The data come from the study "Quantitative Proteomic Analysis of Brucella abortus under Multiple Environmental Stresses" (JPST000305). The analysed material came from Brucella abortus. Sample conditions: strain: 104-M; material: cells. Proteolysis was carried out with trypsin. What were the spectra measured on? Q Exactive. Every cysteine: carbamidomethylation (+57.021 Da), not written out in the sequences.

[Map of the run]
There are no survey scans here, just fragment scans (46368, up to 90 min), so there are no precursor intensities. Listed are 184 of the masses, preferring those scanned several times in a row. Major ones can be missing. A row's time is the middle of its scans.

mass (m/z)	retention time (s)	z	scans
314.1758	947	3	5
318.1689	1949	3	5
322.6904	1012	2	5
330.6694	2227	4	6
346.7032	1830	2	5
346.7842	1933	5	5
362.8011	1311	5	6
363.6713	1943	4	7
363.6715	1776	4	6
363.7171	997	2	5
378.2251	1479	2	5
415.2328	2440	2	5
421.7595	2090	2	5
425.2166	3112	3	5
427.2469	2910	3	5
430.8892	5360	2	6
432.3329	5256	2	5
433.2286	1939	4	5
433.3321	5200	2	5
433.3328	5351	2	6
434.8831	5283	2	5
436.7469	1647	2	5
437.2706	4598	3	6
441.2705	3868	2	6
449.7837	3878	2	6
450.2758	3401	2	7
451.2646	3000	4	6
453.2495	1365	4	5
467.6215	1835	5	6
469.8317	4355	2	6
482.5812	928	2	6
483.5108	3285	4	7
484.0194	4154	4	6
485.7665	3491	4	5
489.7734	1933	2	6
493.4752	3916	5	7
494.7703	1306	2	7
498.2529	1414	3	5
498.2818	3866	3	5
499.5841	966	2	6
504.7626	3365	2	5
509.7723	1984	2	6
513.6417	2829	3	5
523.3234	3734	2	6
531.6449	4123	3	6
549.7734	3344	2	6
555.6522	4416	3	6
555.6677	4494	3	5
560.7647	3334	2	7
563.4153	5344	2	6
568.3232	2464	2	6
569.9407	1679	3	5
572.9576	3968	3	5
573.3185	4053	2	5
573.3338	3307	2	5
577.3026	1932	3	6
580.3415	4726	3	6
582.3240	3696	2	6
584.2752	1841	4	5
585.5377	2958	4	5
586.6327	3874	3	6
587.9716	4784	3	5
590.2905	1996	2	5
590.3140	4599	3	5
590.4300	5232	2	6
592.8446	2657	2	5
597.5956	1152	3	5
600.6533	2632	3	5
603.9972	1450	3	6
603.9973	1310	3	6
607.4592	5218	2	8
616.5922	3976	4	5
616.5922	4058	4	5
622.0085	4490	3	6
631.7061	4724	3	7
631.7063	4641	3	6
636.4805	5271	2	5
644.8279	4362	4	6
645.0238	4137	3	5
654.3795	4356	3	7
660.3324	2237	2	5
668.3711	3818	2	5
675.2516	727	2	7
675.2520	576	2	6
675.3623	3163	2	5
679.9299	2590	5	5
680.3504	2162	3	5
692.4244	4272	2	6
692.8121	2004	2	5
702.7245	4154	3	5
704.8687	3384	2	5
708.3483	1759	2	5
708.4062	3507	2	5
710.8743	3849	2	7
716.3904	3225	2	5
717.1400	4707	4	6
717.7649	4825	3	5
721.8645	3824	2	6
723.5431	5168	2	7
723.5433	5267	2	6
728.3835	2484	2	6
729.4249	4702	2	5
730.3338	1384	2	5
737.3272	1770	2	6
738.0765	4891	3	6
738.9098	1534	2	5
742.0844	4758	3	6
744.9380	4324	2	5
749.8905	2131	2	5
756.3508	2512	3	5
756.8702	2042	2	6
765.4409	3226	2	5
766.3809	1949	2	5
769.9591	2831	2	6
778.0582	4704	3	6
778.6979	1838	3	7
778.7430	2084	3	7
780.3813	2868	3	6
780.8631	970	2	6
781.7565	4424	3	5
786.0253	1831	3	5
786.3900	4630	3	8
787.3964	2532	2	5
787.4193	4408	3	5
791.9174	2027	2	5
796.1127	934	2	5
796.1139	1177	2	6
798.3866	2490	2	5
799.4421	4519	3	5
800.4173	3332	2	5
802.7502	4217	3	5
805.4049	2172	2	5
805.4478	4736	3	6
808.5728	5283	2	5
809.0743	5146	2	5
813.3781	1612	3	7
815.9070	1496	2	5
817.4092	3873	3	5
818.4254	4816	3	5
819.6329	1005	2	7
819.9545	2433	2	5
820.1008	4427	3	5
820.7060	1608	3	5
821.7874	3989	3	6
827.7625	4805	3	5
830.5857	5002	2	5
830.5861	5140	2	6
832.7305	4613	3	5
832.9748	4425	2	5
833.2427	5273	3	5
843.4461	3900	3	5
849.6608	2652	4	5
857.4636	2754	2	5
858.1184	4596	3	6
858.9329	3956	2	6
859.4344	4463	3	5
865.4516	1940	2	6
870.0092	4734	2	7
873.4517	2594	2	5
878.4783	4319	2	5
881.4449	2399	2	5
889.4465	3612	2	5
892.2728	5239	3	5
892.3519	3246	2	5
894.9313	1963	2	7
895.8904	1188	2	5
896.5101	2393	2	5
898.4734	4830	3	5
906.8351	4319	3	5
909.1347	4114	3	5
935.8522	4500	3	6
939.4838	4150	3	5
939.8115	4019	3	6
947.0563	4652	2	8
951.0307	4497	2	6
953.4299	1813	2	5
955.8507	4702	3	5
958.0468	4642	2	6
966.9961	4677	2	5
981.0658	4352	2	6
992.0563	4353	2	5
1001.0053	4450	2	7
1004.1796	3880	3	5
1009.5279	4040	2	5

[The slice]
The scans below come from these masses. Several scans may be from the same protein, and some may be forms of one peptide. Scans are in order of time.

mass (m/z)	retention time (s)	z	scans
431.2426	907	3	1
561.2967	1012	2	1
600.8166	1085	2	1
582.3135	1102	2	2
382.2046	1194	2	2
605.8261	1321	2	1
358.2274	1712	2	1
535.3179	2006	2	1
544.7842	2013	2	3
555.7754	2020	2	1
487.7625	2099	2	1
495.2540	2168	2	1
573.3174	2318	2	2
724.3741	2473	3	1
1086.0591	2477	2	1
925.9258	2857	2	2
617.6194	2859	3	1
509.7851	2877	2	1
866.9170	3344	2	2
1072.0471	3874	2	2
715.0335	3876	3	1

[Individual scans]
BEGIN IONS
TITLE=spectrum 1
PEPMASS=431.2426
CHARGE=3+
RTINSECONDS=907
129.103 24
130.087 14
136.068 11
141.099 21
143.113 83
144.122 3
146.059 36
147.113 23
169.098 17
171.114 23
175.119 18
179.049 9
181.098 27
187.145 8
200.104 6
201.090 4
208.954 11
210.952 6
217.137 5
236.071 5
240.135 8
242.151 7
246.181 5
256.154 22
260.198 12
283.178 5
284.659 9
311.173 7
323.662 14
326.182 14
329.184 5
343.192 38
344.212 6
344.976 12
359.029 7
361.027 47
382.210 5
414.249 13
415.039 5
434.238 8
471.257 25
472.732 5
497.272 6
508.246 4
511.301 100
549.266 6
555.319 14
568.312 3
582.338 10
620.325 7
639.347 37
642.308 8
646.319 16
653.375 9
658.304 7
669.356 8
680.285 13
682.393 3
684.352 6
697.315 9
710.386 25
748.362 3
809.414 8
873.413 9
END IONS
Ions assigned: 175.119 [y1+], 240.135 [b2-H2O+], 256.154 [y5++], 284.659 [b6++], 311.173 [b3-H2O+], 326.182 [y3-NH3+], 329.184 [b3+], 382.210 [b4-H2O+], 414.249 [y4+], 471.257 [b5+], 511.301 [y5+], 568.312 [b6+], 582.338 [y6+], 639.347 [b7+], 653.375 [y7+], 682.393 [a8+], 710.386 [b8+]
Likeliest peptide: KEAAAPAAAPAPAR, 0.99
Protein: Acetyltransferase component of pyruvate dehydrogenase complex (aceF, Q57D12)

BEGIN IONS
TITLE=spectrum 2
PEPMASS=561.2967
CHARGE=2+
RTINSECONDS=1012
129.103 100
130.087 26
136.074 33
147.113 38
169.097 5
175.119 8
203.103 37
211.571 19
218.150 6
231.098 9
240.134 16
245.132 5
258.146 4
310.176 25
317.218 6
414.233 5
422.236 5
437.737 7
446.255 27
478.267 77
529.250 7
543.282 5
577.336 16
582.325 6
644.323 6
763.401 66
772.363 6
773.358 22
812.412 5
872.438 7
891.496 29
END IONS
Ions assigned: 129.103 [y1-H2O+], 130.087 [y1-NH3+], 136.074 [immonium Y], 147.113 [y1+], 169.097 [internal PA], 203.103 [a2+], 231.098 [b2+], 240.134 [internal EK-H2O], 258.146 [internal EK], 310.176 [y2+], 414.233 [internal KGEV], 437.737 [y8-NH3++], 446.255 [y8++], 478.267 [y4+], 577.336 [y5+], 644.323 [b6+], 763.401 [y7+], 812.412 [b8+], 891.496 [y8+]
Likeliest peptide: TEKGEVPAYK, 0.99
Protein: Acetyltransferase component of pyruvate dehydrogenase complex (aceF, Q57D12)

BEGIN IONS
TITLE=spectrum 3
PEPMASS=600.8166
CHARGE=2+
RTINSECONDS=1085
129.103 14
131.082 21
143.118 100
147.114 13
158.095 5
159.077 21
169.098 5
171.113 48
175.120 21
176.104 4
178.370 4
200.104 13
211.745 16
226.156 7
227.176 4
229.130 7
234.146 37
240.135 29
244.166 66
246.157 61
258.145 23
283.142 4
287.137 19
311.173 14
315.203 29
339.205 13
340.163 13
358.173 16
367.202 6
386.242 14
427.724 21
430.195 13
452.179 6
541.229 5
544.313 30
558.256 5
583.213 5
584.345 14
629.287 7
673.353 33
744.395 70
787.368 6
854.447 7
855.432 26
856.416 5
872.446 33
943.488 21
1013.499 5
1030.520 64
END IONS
Ions assigned: 129.103 [y1-H2O+], 131.082 [internal SA-CO], 143.118 [a2+], 147.114 [y1+], 159.077 [internal SA], 169.098 [internal AP], 171.113 [b2+], 200.104 [internal AQ], 226.156 [y2-H2O+], 240.135 [b3-H2O+], 244.166 [y2+], 258.145 [b3+], 287.137 [internal SAQ], 311.173 [b4-H2O+], 315.203 [y3+], 358.173 [internal SAQA], 386.242 [y4+], 427.724 [y9-H2O++], 544.313 [y6+], 673.353 [y7+], 744.395 [y8+], 854.447 [y9-H2O+], 855.432 [y9-NH3+], 872.446 [y9+], 943.488 [y10+], 1013.499 [y11-NH3+], 1030.520 [y11+]
Likeliest peptide: AVSAQAESAAAPK, 0.99
Protein: Acetyltransferase component of pyruvate dehydrogenase complex (aceF, Q57D12)

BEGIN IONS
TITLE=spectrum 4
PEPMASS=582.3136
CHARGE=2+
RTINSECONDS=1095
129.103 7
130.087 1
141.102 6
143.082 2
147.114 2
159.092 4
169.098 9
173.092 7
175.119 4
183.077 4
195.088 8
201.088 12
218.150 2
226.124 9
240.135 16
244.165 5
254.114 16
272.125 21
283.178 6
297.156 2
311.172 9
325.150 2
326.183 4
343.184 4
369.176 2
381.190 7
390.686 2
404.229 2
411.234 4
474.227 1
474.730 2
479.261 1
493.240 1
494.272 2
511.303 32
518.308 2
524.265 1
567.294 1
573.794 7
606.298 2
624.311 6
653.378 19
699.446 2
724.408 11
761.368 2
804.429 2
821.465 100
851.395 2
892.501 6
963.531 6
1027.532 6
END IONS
Compared with scan 1, this peptide measures about 128.09 Da lighter. Recurring here: that scan's y1+, y5+ and y7+. Shifted by that mass: scan 1's b3+ to 201.088 (b2+ here).
Ions assigned: 141.102 [internal AP-CO], 143.082 [internal AA], 169.098 [internal AP], 173.092 [a2+], 175.119 [y1+], 183.077 [b2-H2O+], 201.088 [b2+], 240.135 [internal AAP], 254.114 [b3-H2O+], 272.125 [b3+], 311.172 [internal AAAP], 325.150 [b4-H2O+], 326.183 [y3-NH3+], 411.234 [y9++], 479.261 [internal PAAAPA], 493.240 [b6-H2O+], 494.272 [y5-NH3+], 511.303 [y5+], 573.794 [prec-NH3++], 653.378 [y7+], 724.408 [y8+], 804.429 [y9-NH3+], 821.465 [y9+], 892.501 [y10+], 963.531 [y11+]
Likeliest peptide: EAAAPAAAPAPAR, 0.99
Protein: Acetyltransferase component of pyruvate dehydrogenase complex (aceF, Q57D12)

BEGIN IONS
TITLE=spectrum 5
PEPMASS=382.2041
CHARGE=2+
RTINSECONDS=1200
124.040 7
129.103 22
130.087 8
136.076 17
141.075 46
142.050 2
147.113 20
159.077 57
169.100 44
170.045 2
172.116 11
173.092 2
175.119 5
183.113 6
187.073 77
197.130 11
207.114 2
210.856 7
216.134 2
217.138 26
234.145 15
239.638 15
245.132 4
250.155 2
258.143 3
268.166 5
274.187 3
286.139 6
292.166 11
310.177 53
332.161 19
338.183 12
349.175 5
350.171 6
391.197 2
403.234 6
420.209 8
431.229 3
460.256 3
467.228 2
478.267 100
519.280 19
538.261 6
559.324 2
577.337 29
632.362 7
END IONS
Compared with scan 2, the neutral mass is about 358.19 Da lighter. The peaks in common include that scan's y1+, y2+, y4+ and y5+. Shifted by that mass: scan 2's b6+ to 286.139 (b3+ here).
Ions assigned: 129.103 [y1-H2O+], 130.087 [y1-NH3+], 136.076 [immonium Y], 147.113 [y1+], 159.077 [a2+], 187.073 [b2+], 197.130 [internal VP], 239.638 [y4++], 258.143 [a3+], 268.166 [internal VPA], 286.139 [b3+], 292.166 [y2-H2O+], 310.177 [y2+], 332.161 [internal PAY], 431.229 [internal VPAY], 460.256 [y4-H2O+], 478.267 [y4+], 577.337 [y5+]
Likeliest peptide: GEVPAYK, 0.95
Protein: Acetyltransferase component of pyruvate dehydrogenase complex (aceF, Q57D12)

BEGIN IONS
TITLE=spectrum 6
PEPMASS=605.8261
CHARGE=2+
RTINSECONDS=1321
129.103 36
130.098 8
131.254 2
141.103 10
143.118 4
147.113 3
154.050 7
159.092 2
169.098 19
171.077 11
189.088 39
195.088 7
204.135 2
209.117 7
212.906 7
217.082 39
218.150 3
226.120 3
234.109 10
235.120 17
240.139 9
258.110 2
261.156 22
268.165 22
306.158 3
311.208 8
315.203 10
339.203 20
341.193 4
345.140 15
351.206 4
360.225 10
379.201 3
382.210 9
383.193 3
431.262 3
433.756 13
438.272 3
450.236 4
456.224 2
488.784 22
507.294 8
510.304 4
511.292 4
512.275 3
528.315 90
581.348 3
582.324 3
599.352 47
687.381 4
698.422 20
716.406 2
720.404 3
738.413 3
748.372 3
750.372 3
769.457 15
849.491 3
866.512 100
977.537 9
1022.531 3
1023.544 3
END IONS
Ions assigned: 129.103 [y1-H2O+], 141.103 [internal PA-CO], 147.113 [y1+], 169.098 [internal PA], 189.088 [a2+], 217.082 [b2+], 226.120 [internal QP], 258.110 [internal EQ], 261.156 [y2+], 268.165 [internal PAV], 339.203 [internal PAVA], 345.140 [b3+], 360.225 [y3+], 382.210 [internal PAVN], 431.262 [y4+], 433.756 [y9++], 507.294 [internal PAVAPA], 511.292 [y5-NH3+], 528.315 [y5+], 582.324 [y6-NH3+], 599.352 [y6+], 698.422 [y7+], 769.457 [y8+], 849.491 [y9-NH3+], 866.512 [y9+], 977.537 [y10-NH3+]
Likeliest peptide: SEQPAVAPAVNK, 0.99
Protein: Acetyltransferase component of pyruvate dehydrogenase complex (aceF, Q57D12)

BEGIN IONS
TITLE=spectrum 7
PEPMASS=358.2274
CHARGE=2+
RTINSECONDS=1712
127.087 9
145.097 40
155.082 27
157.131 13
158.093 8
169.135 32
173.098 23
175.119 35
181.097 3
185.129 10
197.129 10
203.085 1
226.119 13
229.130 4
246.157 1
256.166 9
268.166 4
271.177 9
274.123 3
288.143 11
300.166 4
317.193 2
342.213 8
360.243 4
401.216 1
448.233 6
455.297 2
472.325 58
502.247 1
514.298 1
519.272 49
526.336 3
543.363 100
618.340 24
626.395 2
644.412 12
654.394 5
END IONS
Ions assigned: 145.097 [a2+], 155.082 [b2-H2O+], 158.093 [y1-NH3+], 175.119 [y1+], 185.129 [internal AL], 226.119 [b3-H2O+], 256.166 [internal ALA], 271.177 [y2-NH3+], 342.213 [y3-NH3+], 455.297 [y4-NH3+], 472.325 [y4+], 526.336 [y5-NH3+], 543.363 [y5+], 626.395 [y6-H2O+], 644.412 [y6+]
Likeliest peptide: ATALALR, 0.98
Protein: Acetyltransferase component of pyruvate dehydrogenase complex (aceF, Q57D12)

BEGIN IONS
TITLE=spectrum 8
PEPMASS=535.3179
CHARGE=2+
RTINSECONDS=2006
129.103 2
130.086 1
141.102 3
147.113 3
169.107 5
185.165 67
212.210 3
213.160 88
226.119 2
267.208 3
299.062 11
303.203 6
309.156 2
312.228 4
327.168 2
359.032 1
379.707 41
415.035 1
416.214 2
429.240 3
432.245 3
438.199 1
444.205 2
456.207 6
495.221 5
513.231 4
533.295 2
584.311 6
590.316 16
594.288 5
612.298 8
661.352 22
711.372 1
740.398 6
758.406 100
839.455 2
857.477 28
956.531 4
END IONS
Ions assigned: 129.103 [y1-H2O+], 130.086 [y1-NH3+], 147.113 [y1+], 185.165 [a2+], 213.160 [b2+], 226.119 [internal PAG], 303.203 [y3+], 312.228 [b3+], 327.168 [internal PAGT], 379.707 [y8++], 429.240 [y9++], 432.245 [y4+], 456.207 [internal PAGTE], 513.231 [internal PAGTEG], 533.295 [y5+], 590.316 [y6+], 661.352 [y7+], 740.398 [y8-H2O+], 758.406 [y8+], 857.477 [y9+]
Likeliest peptide: IVVPAGTEGVK, 0.99
Protein: Acetyltransferase component of pyruvate dehydrogenase complex (aceF, Q57D12)

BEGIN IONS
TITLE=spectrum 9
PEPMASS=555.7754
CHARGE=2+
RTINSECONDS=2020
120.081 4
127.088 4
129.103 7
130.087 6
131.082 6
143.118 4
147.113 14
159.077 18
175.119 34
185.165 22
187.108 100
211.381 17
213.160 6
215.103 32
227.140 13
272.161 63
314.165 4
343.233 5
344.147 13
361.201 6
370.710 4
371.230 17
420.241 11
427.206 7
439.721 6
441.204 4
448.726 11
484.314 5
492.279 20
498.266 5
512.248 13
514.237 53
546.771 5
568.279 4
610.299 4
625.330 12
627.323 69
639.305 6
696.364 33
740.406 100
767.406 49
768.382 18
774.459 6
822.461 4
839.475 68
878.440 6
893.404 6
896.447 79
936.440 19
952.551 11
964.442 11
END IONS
Ions assigned: no ion series assigned
Likeliest peptide: no peptide assigned

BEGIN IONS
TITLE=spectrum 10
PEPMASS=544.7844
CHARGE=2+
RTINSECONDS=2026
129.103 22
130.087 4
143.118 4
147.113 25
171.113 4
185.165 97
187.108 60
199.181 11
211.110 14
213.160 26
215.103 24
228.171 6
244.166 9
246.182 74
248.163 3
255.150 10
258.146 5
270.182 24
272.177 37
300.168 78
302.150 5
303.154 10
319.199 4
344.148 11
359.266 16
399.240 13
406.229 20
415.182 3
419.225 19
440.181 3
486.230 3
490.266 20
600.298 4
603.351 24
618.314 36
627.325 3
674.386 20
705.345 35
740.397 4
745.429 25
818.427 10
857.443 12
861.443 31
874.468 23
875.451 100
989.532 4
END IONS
Ions assigned: 129.103 [y1-H2O+], 130.087 [y1-NH3+], 147.113 [y1+], 187.108 [a2+], 215.103 [b2+], 258.146 [y3-NH3+], 344.148 [b3+], 415.182 [b4+], 419.225 [y5+], 490.266 [y6+], 603.351 [y7+], 674.386 [y8+], 745.429 [y9+], 857.443 [y10-NH3+], 874.468 [y10+]
Likeliest peptide: DVEAALASGGAK, 0.99
Protein: Acetyltransferase component of pyruvate dehydrogenase complex (aceF, Q57D12)
Likely co-fragmented peptide: VIGLSPDSATK, 2+, precursor 544.30. Ions: 213.160 [b2+], 248.163 [y2+], 270.182 [b3+], 319.199 [y3+], 406.229 [y4+], 618.314 [y6+], 705.345 [y7+], 818.427 [y8+], 875.451 [y9+]

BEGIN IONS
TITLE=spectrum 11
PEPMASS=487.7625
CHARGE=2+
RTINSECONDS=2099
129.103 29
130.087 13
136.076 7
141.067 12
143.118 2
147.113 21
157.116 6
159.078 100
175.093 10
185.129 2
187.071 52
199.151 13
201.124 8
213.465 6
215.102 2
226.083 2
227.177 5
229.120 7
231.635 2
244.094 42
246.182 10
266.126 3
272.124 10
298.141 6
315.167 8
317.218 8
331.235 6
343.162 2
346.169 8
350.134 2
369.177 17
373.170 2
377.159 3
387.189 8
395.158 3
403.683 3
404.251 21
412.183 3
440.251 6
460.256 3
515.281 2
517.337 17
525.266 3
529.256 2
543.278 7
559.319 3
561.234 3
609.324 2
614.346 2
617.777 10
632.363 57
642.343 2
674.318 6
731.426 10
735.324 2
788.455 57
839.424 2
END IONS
Ions assigned: 129.103 [y1-H2O+], 130.087 [y1-NH3+], 147.113 [y1+], 159.078 [a2+], 187.071 [b2+], 201.124 [internal IS], 215.102 [internal VD], 226.083 [b3-H2O+], 229.120 [internal DI], 244.094 [b3+], 246.182 [y2+], 272.124 [internal GVD], 315.167 [a4+], 317.218 [y3+], 343.162 [b4+], 387.189 [internal DISA], 404.251 [y4+], 517.337 [y5+], 614.346 [y6-H2O+], 632.363 [y6+], 731.426 [y7+], 788.455 [y8+]
Likeliest peptide: DAGVDISAVK, 0.99
Protein: Acetyltransferase component of pyruvate dehydrogenase complex (aceF, Q57D12)

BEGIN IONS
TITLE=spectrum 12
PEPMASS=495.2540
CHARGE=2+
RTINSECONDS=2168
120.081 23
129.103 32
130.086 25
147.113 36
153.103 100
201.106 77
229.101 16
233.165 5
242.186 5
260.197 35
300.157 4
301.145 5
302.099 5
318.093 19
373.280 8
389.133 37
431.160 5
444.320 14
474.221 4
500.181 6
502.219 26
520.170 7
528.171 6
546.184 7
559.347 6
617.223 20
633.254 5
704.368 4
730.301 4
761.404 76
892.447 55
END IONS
Ions assigned: 129.103 [y1-H2O+], 130.086 [y1-NH3+], 147.113 [y1+], 201.106 [a2+], 229.101 [b2+], 242.186 [y2-H2O+], 260.197 [y2+], 300.157 [internal DAI], 302.099 [internal DDA], 318.093 [internal SDD], 373.280 [y3+], 389.133 [internal SDDA], 431.160 [b4+], 444.320 [y4+], 528.171 [b5-H2O+], 546.184 [b5+], 559.347 [y5+], 617.223 [b6+], 730.301 [b7+], 761.404 [y7+], 892.447 [y8+]
Likeliest peptide: PMSDDAILK, 0.99
Protein: Acetyltransferase component of pyruvate dehydrogenase complex (aceF, Q57D12)

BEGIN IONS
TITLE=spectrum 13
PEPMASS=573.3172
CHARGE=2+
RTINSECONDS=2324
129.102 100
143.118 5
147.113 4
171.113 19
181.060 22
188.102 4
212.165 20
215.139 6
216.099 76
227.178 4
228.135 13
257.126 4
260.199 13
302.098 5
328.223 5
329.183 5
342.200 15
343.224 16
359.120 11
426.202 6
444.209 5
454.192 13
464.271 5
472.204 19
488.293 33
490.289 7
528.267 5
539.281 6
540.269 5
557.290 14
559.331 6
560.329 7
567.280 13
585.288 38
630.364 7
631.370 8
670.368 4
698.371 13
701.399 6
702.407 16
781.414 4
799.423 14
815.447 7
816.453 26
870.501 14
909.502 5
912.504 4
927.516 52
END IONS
Ions assigned: 129.102 [y1-H2O+], 147.113 [y1+], 188.102 [a2+], 216.099 [b2+], 257.126 [internal NAA], 260.199 [y2+], 329.183 [b3+], 426.202 [b4-NH3+], 488.293 [y4+], 559.331 [y5+], 560.329 [y5+ M+1], 567.280 [b6-H2O+], 585.288 [b6+], 630.364 [y6+], 631.370 [y6+ M+1], 701.399 [y7+], 702.407 [y7+ M+1], 815.447 [y8+], 816.453 [y8+ M+1]
Likeliest peptide: SQINAAAPMLK selected as M+2, 0.99
Protein: Acetyltransferase component of pyruvate dehydrogenase complex (aceF, Q57D12)

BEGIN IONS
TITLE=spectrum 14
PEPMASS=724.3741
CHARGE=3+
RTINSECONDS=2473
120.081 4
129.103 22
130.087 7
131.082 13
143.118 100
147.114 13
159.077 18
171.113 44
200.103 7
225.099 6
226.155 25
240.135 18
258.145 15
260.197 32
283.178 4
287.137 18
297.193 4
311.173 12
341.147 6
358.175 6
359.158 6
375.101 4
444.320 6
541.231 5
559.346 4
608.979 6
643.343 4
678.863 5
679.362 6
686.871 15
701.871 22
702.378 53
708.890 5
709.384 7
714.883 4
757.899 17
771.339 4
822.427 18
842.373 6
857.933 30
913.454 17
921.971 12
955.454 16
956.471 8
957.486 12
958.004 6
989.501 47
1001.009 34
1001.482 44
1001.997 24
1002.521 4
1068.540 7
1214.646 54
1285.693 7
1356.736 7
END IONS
Relative to scan 3, this peptide measures about 970.48 Da heavier. Recurring here: that scan's b2+, b3+ and y1+. Moved by the same mass: scan 3's y2+ to 1214.646 (y11+ here), y3+ to 1285.693 (y12+ here), y4+ to 1356.736 (y13+ here).
Ions assigned: 129.103 [y1-H2O+], 130.087 [y1-NH3+], 131.082 [internal SA-CO], 143.118 [a2+], 147.114 [y1+], 159.077 [internal SA], 171.113 [b2+], 200.103 [internal AQ], 226.155 [internal PK], 240.135 [b3-H2O+], 258.145 [b3+], 260.197 [y2+], 287.137 [internal SAQ], 297.193 [internal APK], 311.173 [b4-H2O+], 358.175 [internal SAQA], 359.158 [internal AESA], 444.320 [y4+], 559.346 [y5+], 643.343 [y12++], 678.863 [y13++], 679.362 [y13++ M+1], 757.899 [y15++], 822.427 [y16++], 857.933 [y17++], 913.454 [y18-NH3++], 921.971 [y18++], 956.471 [b20++], 957.486 [y19++], 989.501 [y9+], 1001.009 [y20++], 1214.646 [y11+], 1285.693 [y12+], 1356.736 [y13+]
Likeliest peptide: AVSAQAESAAAPKPMSDDAILK, 0.99
Protein: Acetyltransferase component of pyruvate dehydrogenase complex (aceF, Q57D12)

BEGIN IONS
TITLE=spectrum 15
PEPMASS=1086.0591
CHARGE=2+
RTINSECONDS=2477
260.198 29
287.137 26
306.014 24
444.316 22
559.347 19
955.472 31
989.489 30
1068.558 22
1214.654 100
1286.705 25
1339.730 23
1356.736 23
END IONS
The same neutral mass as scan 14, at another charge and at about the same time. Recurring here: scan 14's y2+, y4+, y5+, y9+, y11+ and y13+.
Ions assigned: 260.198 [y2+], 287.137 [internal SAQ], 444.316 [y4+], 559.347 [y5+], 989.489 [y9+], 1214.654 [y11+], 1356.736 [y13+]
Likeliest peptide: AVSAQAESAAAPKPMSDDAILK, 0.90
Protein: Acetyltransferase component of pyruvate dehydrogenase complex (aceF, Q57D12)

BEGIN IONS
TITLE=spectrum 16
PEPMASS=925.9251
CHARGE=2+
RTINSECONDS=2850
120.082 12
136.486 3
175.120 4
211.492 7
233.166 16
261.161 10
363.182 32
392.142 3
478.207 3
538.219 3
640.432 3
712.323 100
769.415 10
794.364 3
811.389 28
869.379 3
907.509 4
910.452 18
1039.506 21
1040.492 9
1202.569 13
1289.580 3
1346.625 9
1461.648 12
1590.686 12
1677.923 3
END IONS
Ions assigned: 120.082 [immonium F], 175.120 [y1+], 233.166 [a2+], 261.161 [b2+], 363.182 [y3+], 478.207 [y4+], 712.323 [y6+], 794.364 [y7-NH3+], 811.389 [y7+], 869.379 [y15++], 910.452 [y8+], 1039.506 [y9+], 1202.569 [y10+], 1289.580 [y11+], 1346.625 [y12+], 1461.648 [y13+], 1590.686 [y14+]
Likeliest peptide: LFEDGSYEVVPHDGMR, 0.99
Protein: Acetyltransferase component of pyruvate dehydrogenase complex (aceF, Q57D12)

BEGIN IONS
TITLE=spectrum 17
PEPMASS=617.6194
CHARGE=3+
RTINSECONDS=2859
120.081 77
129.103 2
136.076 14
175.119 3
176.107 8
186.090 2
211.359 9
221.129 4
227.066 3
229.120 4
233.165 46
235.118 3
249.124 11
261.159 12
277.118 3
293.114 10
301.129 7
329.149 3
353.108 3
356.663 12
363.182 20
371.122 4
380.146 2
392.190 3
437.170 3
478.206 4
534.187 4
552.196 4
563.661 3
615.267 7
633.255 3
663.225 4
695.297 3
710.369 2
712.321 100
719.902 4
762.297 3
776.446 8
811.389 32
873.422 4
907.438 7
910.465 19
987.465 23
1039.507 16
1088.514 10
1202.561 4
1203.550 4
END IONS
The same neutral mass as scan 16, at another charge and at about the same time. Recurring here: scan 16's y1+, y3+, y4+, y6+, y7+, y8+, y9+ and y10+.
Ions assigned: 120.081 [immonium F], 136.076 [immonium Y], 175.119 [y1+], 229.120 [internal EV], 233.165 [a2+], 235.118 [internal PH], 249.124 [internal FE-CO], 261.159 [b2+], 277.118 [internal FE], 293.114 [internal YE], 356.663 [y6++], 363.182 [y3+], 380.146 [internal SYE], 437.170 [internal GSYE], 478.206 [y4+], 615.267 [y5+], 695.297 [y6-NH3+], 712.321 [y6+], 811.389 [y7+], 910.465 [y8+], 1039.507 [y9+], 1202.561 [y10+]
Likeliest peptide: LFEDGSYEVVPHDGMR, 0.99
Protein: Acetyltransferase component of pyruvate dehydrogenase complex (aceF, Q57D12)

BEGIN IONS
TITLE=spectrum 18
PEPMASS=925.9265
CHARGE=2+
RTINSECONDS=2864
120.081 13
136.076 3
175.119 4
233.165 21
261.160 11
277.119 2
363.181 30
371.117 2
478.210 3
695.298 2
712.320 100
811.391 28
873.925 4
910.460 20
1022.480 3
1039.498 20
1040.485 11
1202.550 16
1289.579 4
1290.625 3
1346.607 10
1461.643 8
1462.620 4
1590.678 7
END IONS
The same neutral mass as scan 17, in a different charge state and at about the same time. Shared peaks include that scan's y1+, y3+, y4+, y6+, y7+, y8+, y9+ and y10+.
Ions assigned: 120.081 [immonium F], 136.076 [immonium Y], 175.119 [y1+], 233.165 [a2+], 261.160 [b2+], 277.119 [internal FE], 363.181 [y3+], 478.210 [y4+], 695.298 [y6-NH3+], 712.320 [y6+], 811.391 [y7+], 910.460 [y8+], 1022.480 [y9-NH3+], 1039.498 [y9+], 1202.550 [y10+], 1289.579 [y11+], 1346.607 [y12+], 1461.643 [y13+], 1590.678 [y14+]
Likeliest peptide: LFEDGSYEVVPHDGMR, 0.99
Protein: Acetyltransferase component of pyruvate dehydrogenase complex (aceF, Q57D12)

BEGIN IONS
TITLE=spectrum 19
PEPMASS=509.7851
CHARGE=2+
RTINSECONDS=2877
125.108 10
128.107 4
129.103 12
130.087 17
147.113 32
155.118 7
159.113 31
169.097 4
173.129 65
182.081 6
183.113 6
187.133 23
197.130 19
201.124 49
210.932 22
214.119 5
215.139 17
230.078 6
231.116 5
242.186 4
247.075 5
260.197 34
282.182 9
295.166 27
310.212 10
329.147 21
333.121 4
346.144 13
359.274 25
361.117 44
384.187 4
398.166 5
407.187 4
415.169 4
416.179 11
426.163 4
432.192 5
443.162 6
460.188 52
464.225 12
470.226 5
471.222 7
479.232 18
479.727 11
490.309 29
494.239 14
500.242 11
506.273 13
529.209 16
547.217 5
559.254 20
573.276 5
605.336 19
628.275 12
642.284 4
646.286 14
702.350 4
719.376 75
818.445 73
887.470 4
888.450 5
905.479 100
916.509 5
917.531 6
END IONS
Ions assigned: 129.103 [y1-H2O+], 130.087 [y1-NH3+], 147.113 [y1+], 173.129 [a2+], 183.113 [b2-H2O+], 201.124 [b2+], 214.119 [internal VN], 230.078 [internal ND], 231.116 [internal MV], 242.186 [y2-H2O+], 247.075 [internal DM], 260.197 [y2+], 282.182 [b3-H2O+], 329.147 [internal VND], 346.144 [internal DMV], 361.117 [internal NDM], 416.179 [internal SVND], 460.188 [internal VNDM], 490.309 [y4+], 605.336 [y5+], 702.350 [y6-NH3+], 719.376 [y6+], 818.445 [y7+], 887.470 [y8-H2O+], 888.450 [y8-NH3+], 905.479 [y8+]
Likeliest peptide: LSVNDMVIK, 0.99
Protein: Acetyltransferase component of pyruvate dehydrogenase complex (aceF, Q57D12)

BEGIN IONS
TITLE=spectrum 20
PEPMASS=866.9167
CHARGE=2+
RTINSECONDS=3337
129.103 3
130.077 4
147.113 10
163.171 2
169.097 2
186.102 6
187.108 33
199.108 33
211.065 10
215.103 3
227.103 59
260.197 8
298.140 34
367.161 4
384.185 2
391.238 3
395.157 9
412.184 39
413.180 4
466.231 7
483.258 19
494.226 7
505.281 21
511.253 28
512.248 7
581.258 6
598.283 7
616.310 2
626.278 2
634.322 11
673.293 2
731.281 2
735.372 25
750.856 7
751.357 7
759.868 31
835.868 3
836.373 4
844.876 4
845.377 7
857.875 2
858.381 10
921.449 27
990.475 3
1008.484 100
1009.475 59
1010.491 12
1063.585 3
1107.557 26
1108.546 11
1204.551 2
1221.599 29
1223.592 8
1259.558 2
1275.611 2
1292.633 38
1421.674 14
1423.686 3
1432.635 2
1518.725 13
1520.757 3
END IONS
Ions assigned: 129.103 [y1-H2O+], 147.113 [y1+], 187.108 [a2+], 199.108 [internal PE-CO], 215.103 [b2+], 227.103 [internal PE], 260.197 [y2+], 298.140 [internal PEA], 391.238 [y3+], 412.184 [internal PEAN], 494.226 [b5-H2O+], 505.281 [y5+], 511.253 [internal PEANV], 598.283 [a6+], 616.310 [y6-H2O+], 626.278 [b6+], 634.322 [y6+], 735.372 [y7+], 750.856 [y14-H2O++], 751.357 [y14-NH3++], 759.868 [y14++], 921.449 [y8+], 990.475 [y9-H2O+], 1008.484 [y9+], 1107.557 [y10+], 1221.599 [y11+], 1275.611 [y12-NH3+], 1292.633 [y12+], 1421.674 [y13+], 1518.725 [y14+]
Likeliest peptide: DVPEANVSWTEGGMIK, 0.99
Protein: Acetyltransferase component of pyruvate dehydrogenase complex (aceF, Q57D12)

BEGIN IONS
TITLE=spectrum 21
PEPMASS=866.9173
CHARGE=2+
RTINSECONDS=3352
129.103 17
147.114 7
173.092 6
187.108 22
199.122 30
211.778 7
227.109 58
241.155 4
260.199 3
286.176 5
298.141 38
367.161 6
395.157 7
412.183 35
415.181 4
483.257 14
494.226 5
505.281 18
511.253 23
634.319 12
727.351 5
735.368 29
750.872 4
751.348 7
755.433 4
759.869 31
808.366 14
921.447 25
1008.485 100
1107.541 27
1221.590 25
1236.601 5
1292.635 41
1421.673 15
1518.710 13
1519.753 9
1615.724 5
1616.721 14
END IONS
The same precursor as scan 20 and at about the same time. The peaks in common include scan 20's y8+, y9+, y10+, y11+, y12+, y13+, y14+ and y14++.
Ions assigned: 129.103 [y1-H2O+], 147.114 [y1+], 187.108 [a2+], 260.199 [y2+], 298.141 [internal PEA], 412.183 [internal PEAN], 494.226 [b5-H2O+], 505.281 [y5+], 511.253 [internal PEANV], 634.319 [y6+], 735.368 [y7+], 750.872 [y14-H2O++], 751.348 [y14-NH3++], 759.869 [y14++], 921.447 [y8+], 1008.485 [y9+], 1107.541 [y10+], 1221.590 [y11+], 1292.635 [y12+], 1421.673 [y13+], 1518.710 [y14+]
Likeliest peptide: DVPEANVSWTEGGMIK, 0.99
Protein: Acetyltransferase component of pyruvate dehydrogenase complex (aceF, Q57D12)

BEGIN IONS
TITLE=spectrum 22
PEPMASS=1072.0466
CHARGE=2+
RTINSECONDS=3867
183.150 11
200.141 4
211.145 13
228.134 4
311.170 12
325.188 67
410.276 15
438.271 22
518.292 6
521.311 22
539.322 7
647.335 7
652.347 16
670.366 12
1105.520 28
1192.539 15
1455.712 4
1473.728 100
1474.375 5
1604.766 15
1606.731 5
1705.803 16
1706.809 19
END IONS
Ions assigned: 183.150 [a2+], 200.141 [internal IN-CO], 211.145 [b2+], 228.134 [internal IN], 325.188 [b3+], 410.276 [a4+], 438.271 [b4+], 518.292 [y5+], 521.311 [b5-H2O+], 539.322 [b5+], 647.335 [y6+], 652.347 [b6-H2O+], 670.366 [b6+], 1105.520 [y10+], 1192.539 [y11+], 1455.712 [y14-H2O+], 1473.728 [y14+], 1604.766 [y15+], 1705.803 [y16+], 1706.809 [y16+ M+1]
Likeliest peptide: PINITMPALSPTMEEGNLSK, 0.90
Protein: Acetyltransferase component of pyruvate dehydrogenase complex (aceF, Q57D12)

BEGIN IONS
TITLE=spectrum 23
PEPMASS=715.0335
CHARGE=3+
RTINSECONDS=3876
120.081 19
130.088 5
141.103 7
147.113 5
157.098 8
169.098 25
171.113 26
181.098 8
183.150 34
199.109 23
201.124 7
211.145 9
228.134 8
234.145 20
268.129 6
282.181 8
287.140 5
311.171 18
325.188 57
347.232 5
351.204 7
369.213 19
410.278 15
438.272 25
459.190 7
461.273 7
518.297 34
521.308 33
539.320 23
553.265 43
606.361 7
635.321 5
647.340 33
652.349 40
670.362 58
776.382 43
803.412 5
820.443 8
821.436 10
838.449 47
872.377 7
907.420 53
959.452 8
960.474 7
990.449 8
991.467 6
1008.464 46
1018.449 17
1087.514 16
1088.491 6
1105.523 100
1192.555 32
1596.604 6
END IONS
Same neutral mass as scan 22, in a different charge state and at about the same time. Shared peaks include scan 22's b3+, b4+, b5+, b6+, y5+, y6+, y10+ and y11+.
Ions assigned: 130.088 [y1-NH3+], 141.103 [internal PA-CO], 147.113 [y1+], 169.098 [internal PA], 171.113 [internal PT-CO], 181.098 [internal PT-H2O], 183.150 [a2+], 199.109 [internal PT], 201.124 [internal LS], 211.145 [b2+], 228.134 [internal IN], 234.145 [y2+], 282.181 [internal PAL], 325.188 [b3+], 347.232 [y3+], 369.213 [internal PALS], 410.278 [a4+], 438.272 [b4+], 459.190 [internal PTME], 461.273 [y4+], 518.297 [y5+], 521.308 [b5-H2O+], 539.320 [b5+], 553.265 [y10++], 647.340 [y6+], 652.349 [b6-H2O+], 670.362 [b6+], 776.382 [y7+], 820.443 [b8-H2O+], 838.449 [b8+], 907.420 [y8+], 1008.464 [y9+], 1087.514 [y10-H2O+], 1088.491 [y10-NH3+], 1105.523 [y10+], 1192.555 [y11+]
Likeliest peptide: PINITMPALSPTMEEGNLSK, 0.99
Protein: Acetyltransferase component of pyruvate dehydrogenase complex (aceF, Q57D12)

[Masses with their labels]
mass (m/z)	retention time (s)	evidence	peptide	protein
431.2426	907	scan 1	KEAAAPAAAPAPAR	aceF
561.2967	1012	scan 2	TEKGEVPAYK	aceF
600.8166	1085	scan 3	AVSAQAESAAAPK	aceF
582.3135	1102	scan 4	EAAAPAAAPAPAR	aceF
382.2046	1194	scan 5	GEVPAYK	aceF
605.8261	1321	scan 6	SEQPAVAPAVNK	aceF
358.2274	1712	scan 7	ATALALR	aceF
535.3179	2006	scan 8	IVVPAGTEGVK	aceF
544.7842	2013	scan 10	DVEAALASGGAK	aceF
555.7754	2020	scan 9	unknown	-
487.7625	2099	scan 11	DAGVDISAVK	aceF
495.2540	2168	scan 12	PMSDDAILK	aceF
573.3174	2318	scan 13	SQINAAAPMLK selected as M+2	aceF
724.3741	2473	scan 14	AVSAQAESAAAPKPMSDDAILK	aceF
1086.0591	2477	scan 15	AVSAQAESAAAPKPMSDDAILK	aceF
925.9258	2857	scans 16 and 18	LFEDGSYEVVPHDGMR	aceF
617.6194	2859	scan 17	LFEDGSYEVVPHDGMR	aceF
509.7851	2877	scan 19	LSVNDMVIK	aceF
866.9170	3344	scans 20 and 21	DVPEANVSWTEGGMIK	aceF
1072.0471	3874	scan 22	PINITMPALSPTMEEGNLSK	aceF
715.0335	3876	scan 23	PINITMPALSPTMEEGNLSK	aceF

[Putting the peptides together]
- Scans 1, 2, 3, 4, 5, 6, 7, 8, 10, 11, 12, 13, 14, 15, 16, 17, 18, 19, 20, 21, 22 and 23: 17 peptides of Acetyltransferase component of pyruvate dehydrogenase complex (aceF, Q57D12). These scans cover residues 2-21, 59-69, 111-136, 152-161, 173-222 and 255-307 of its 447 residues.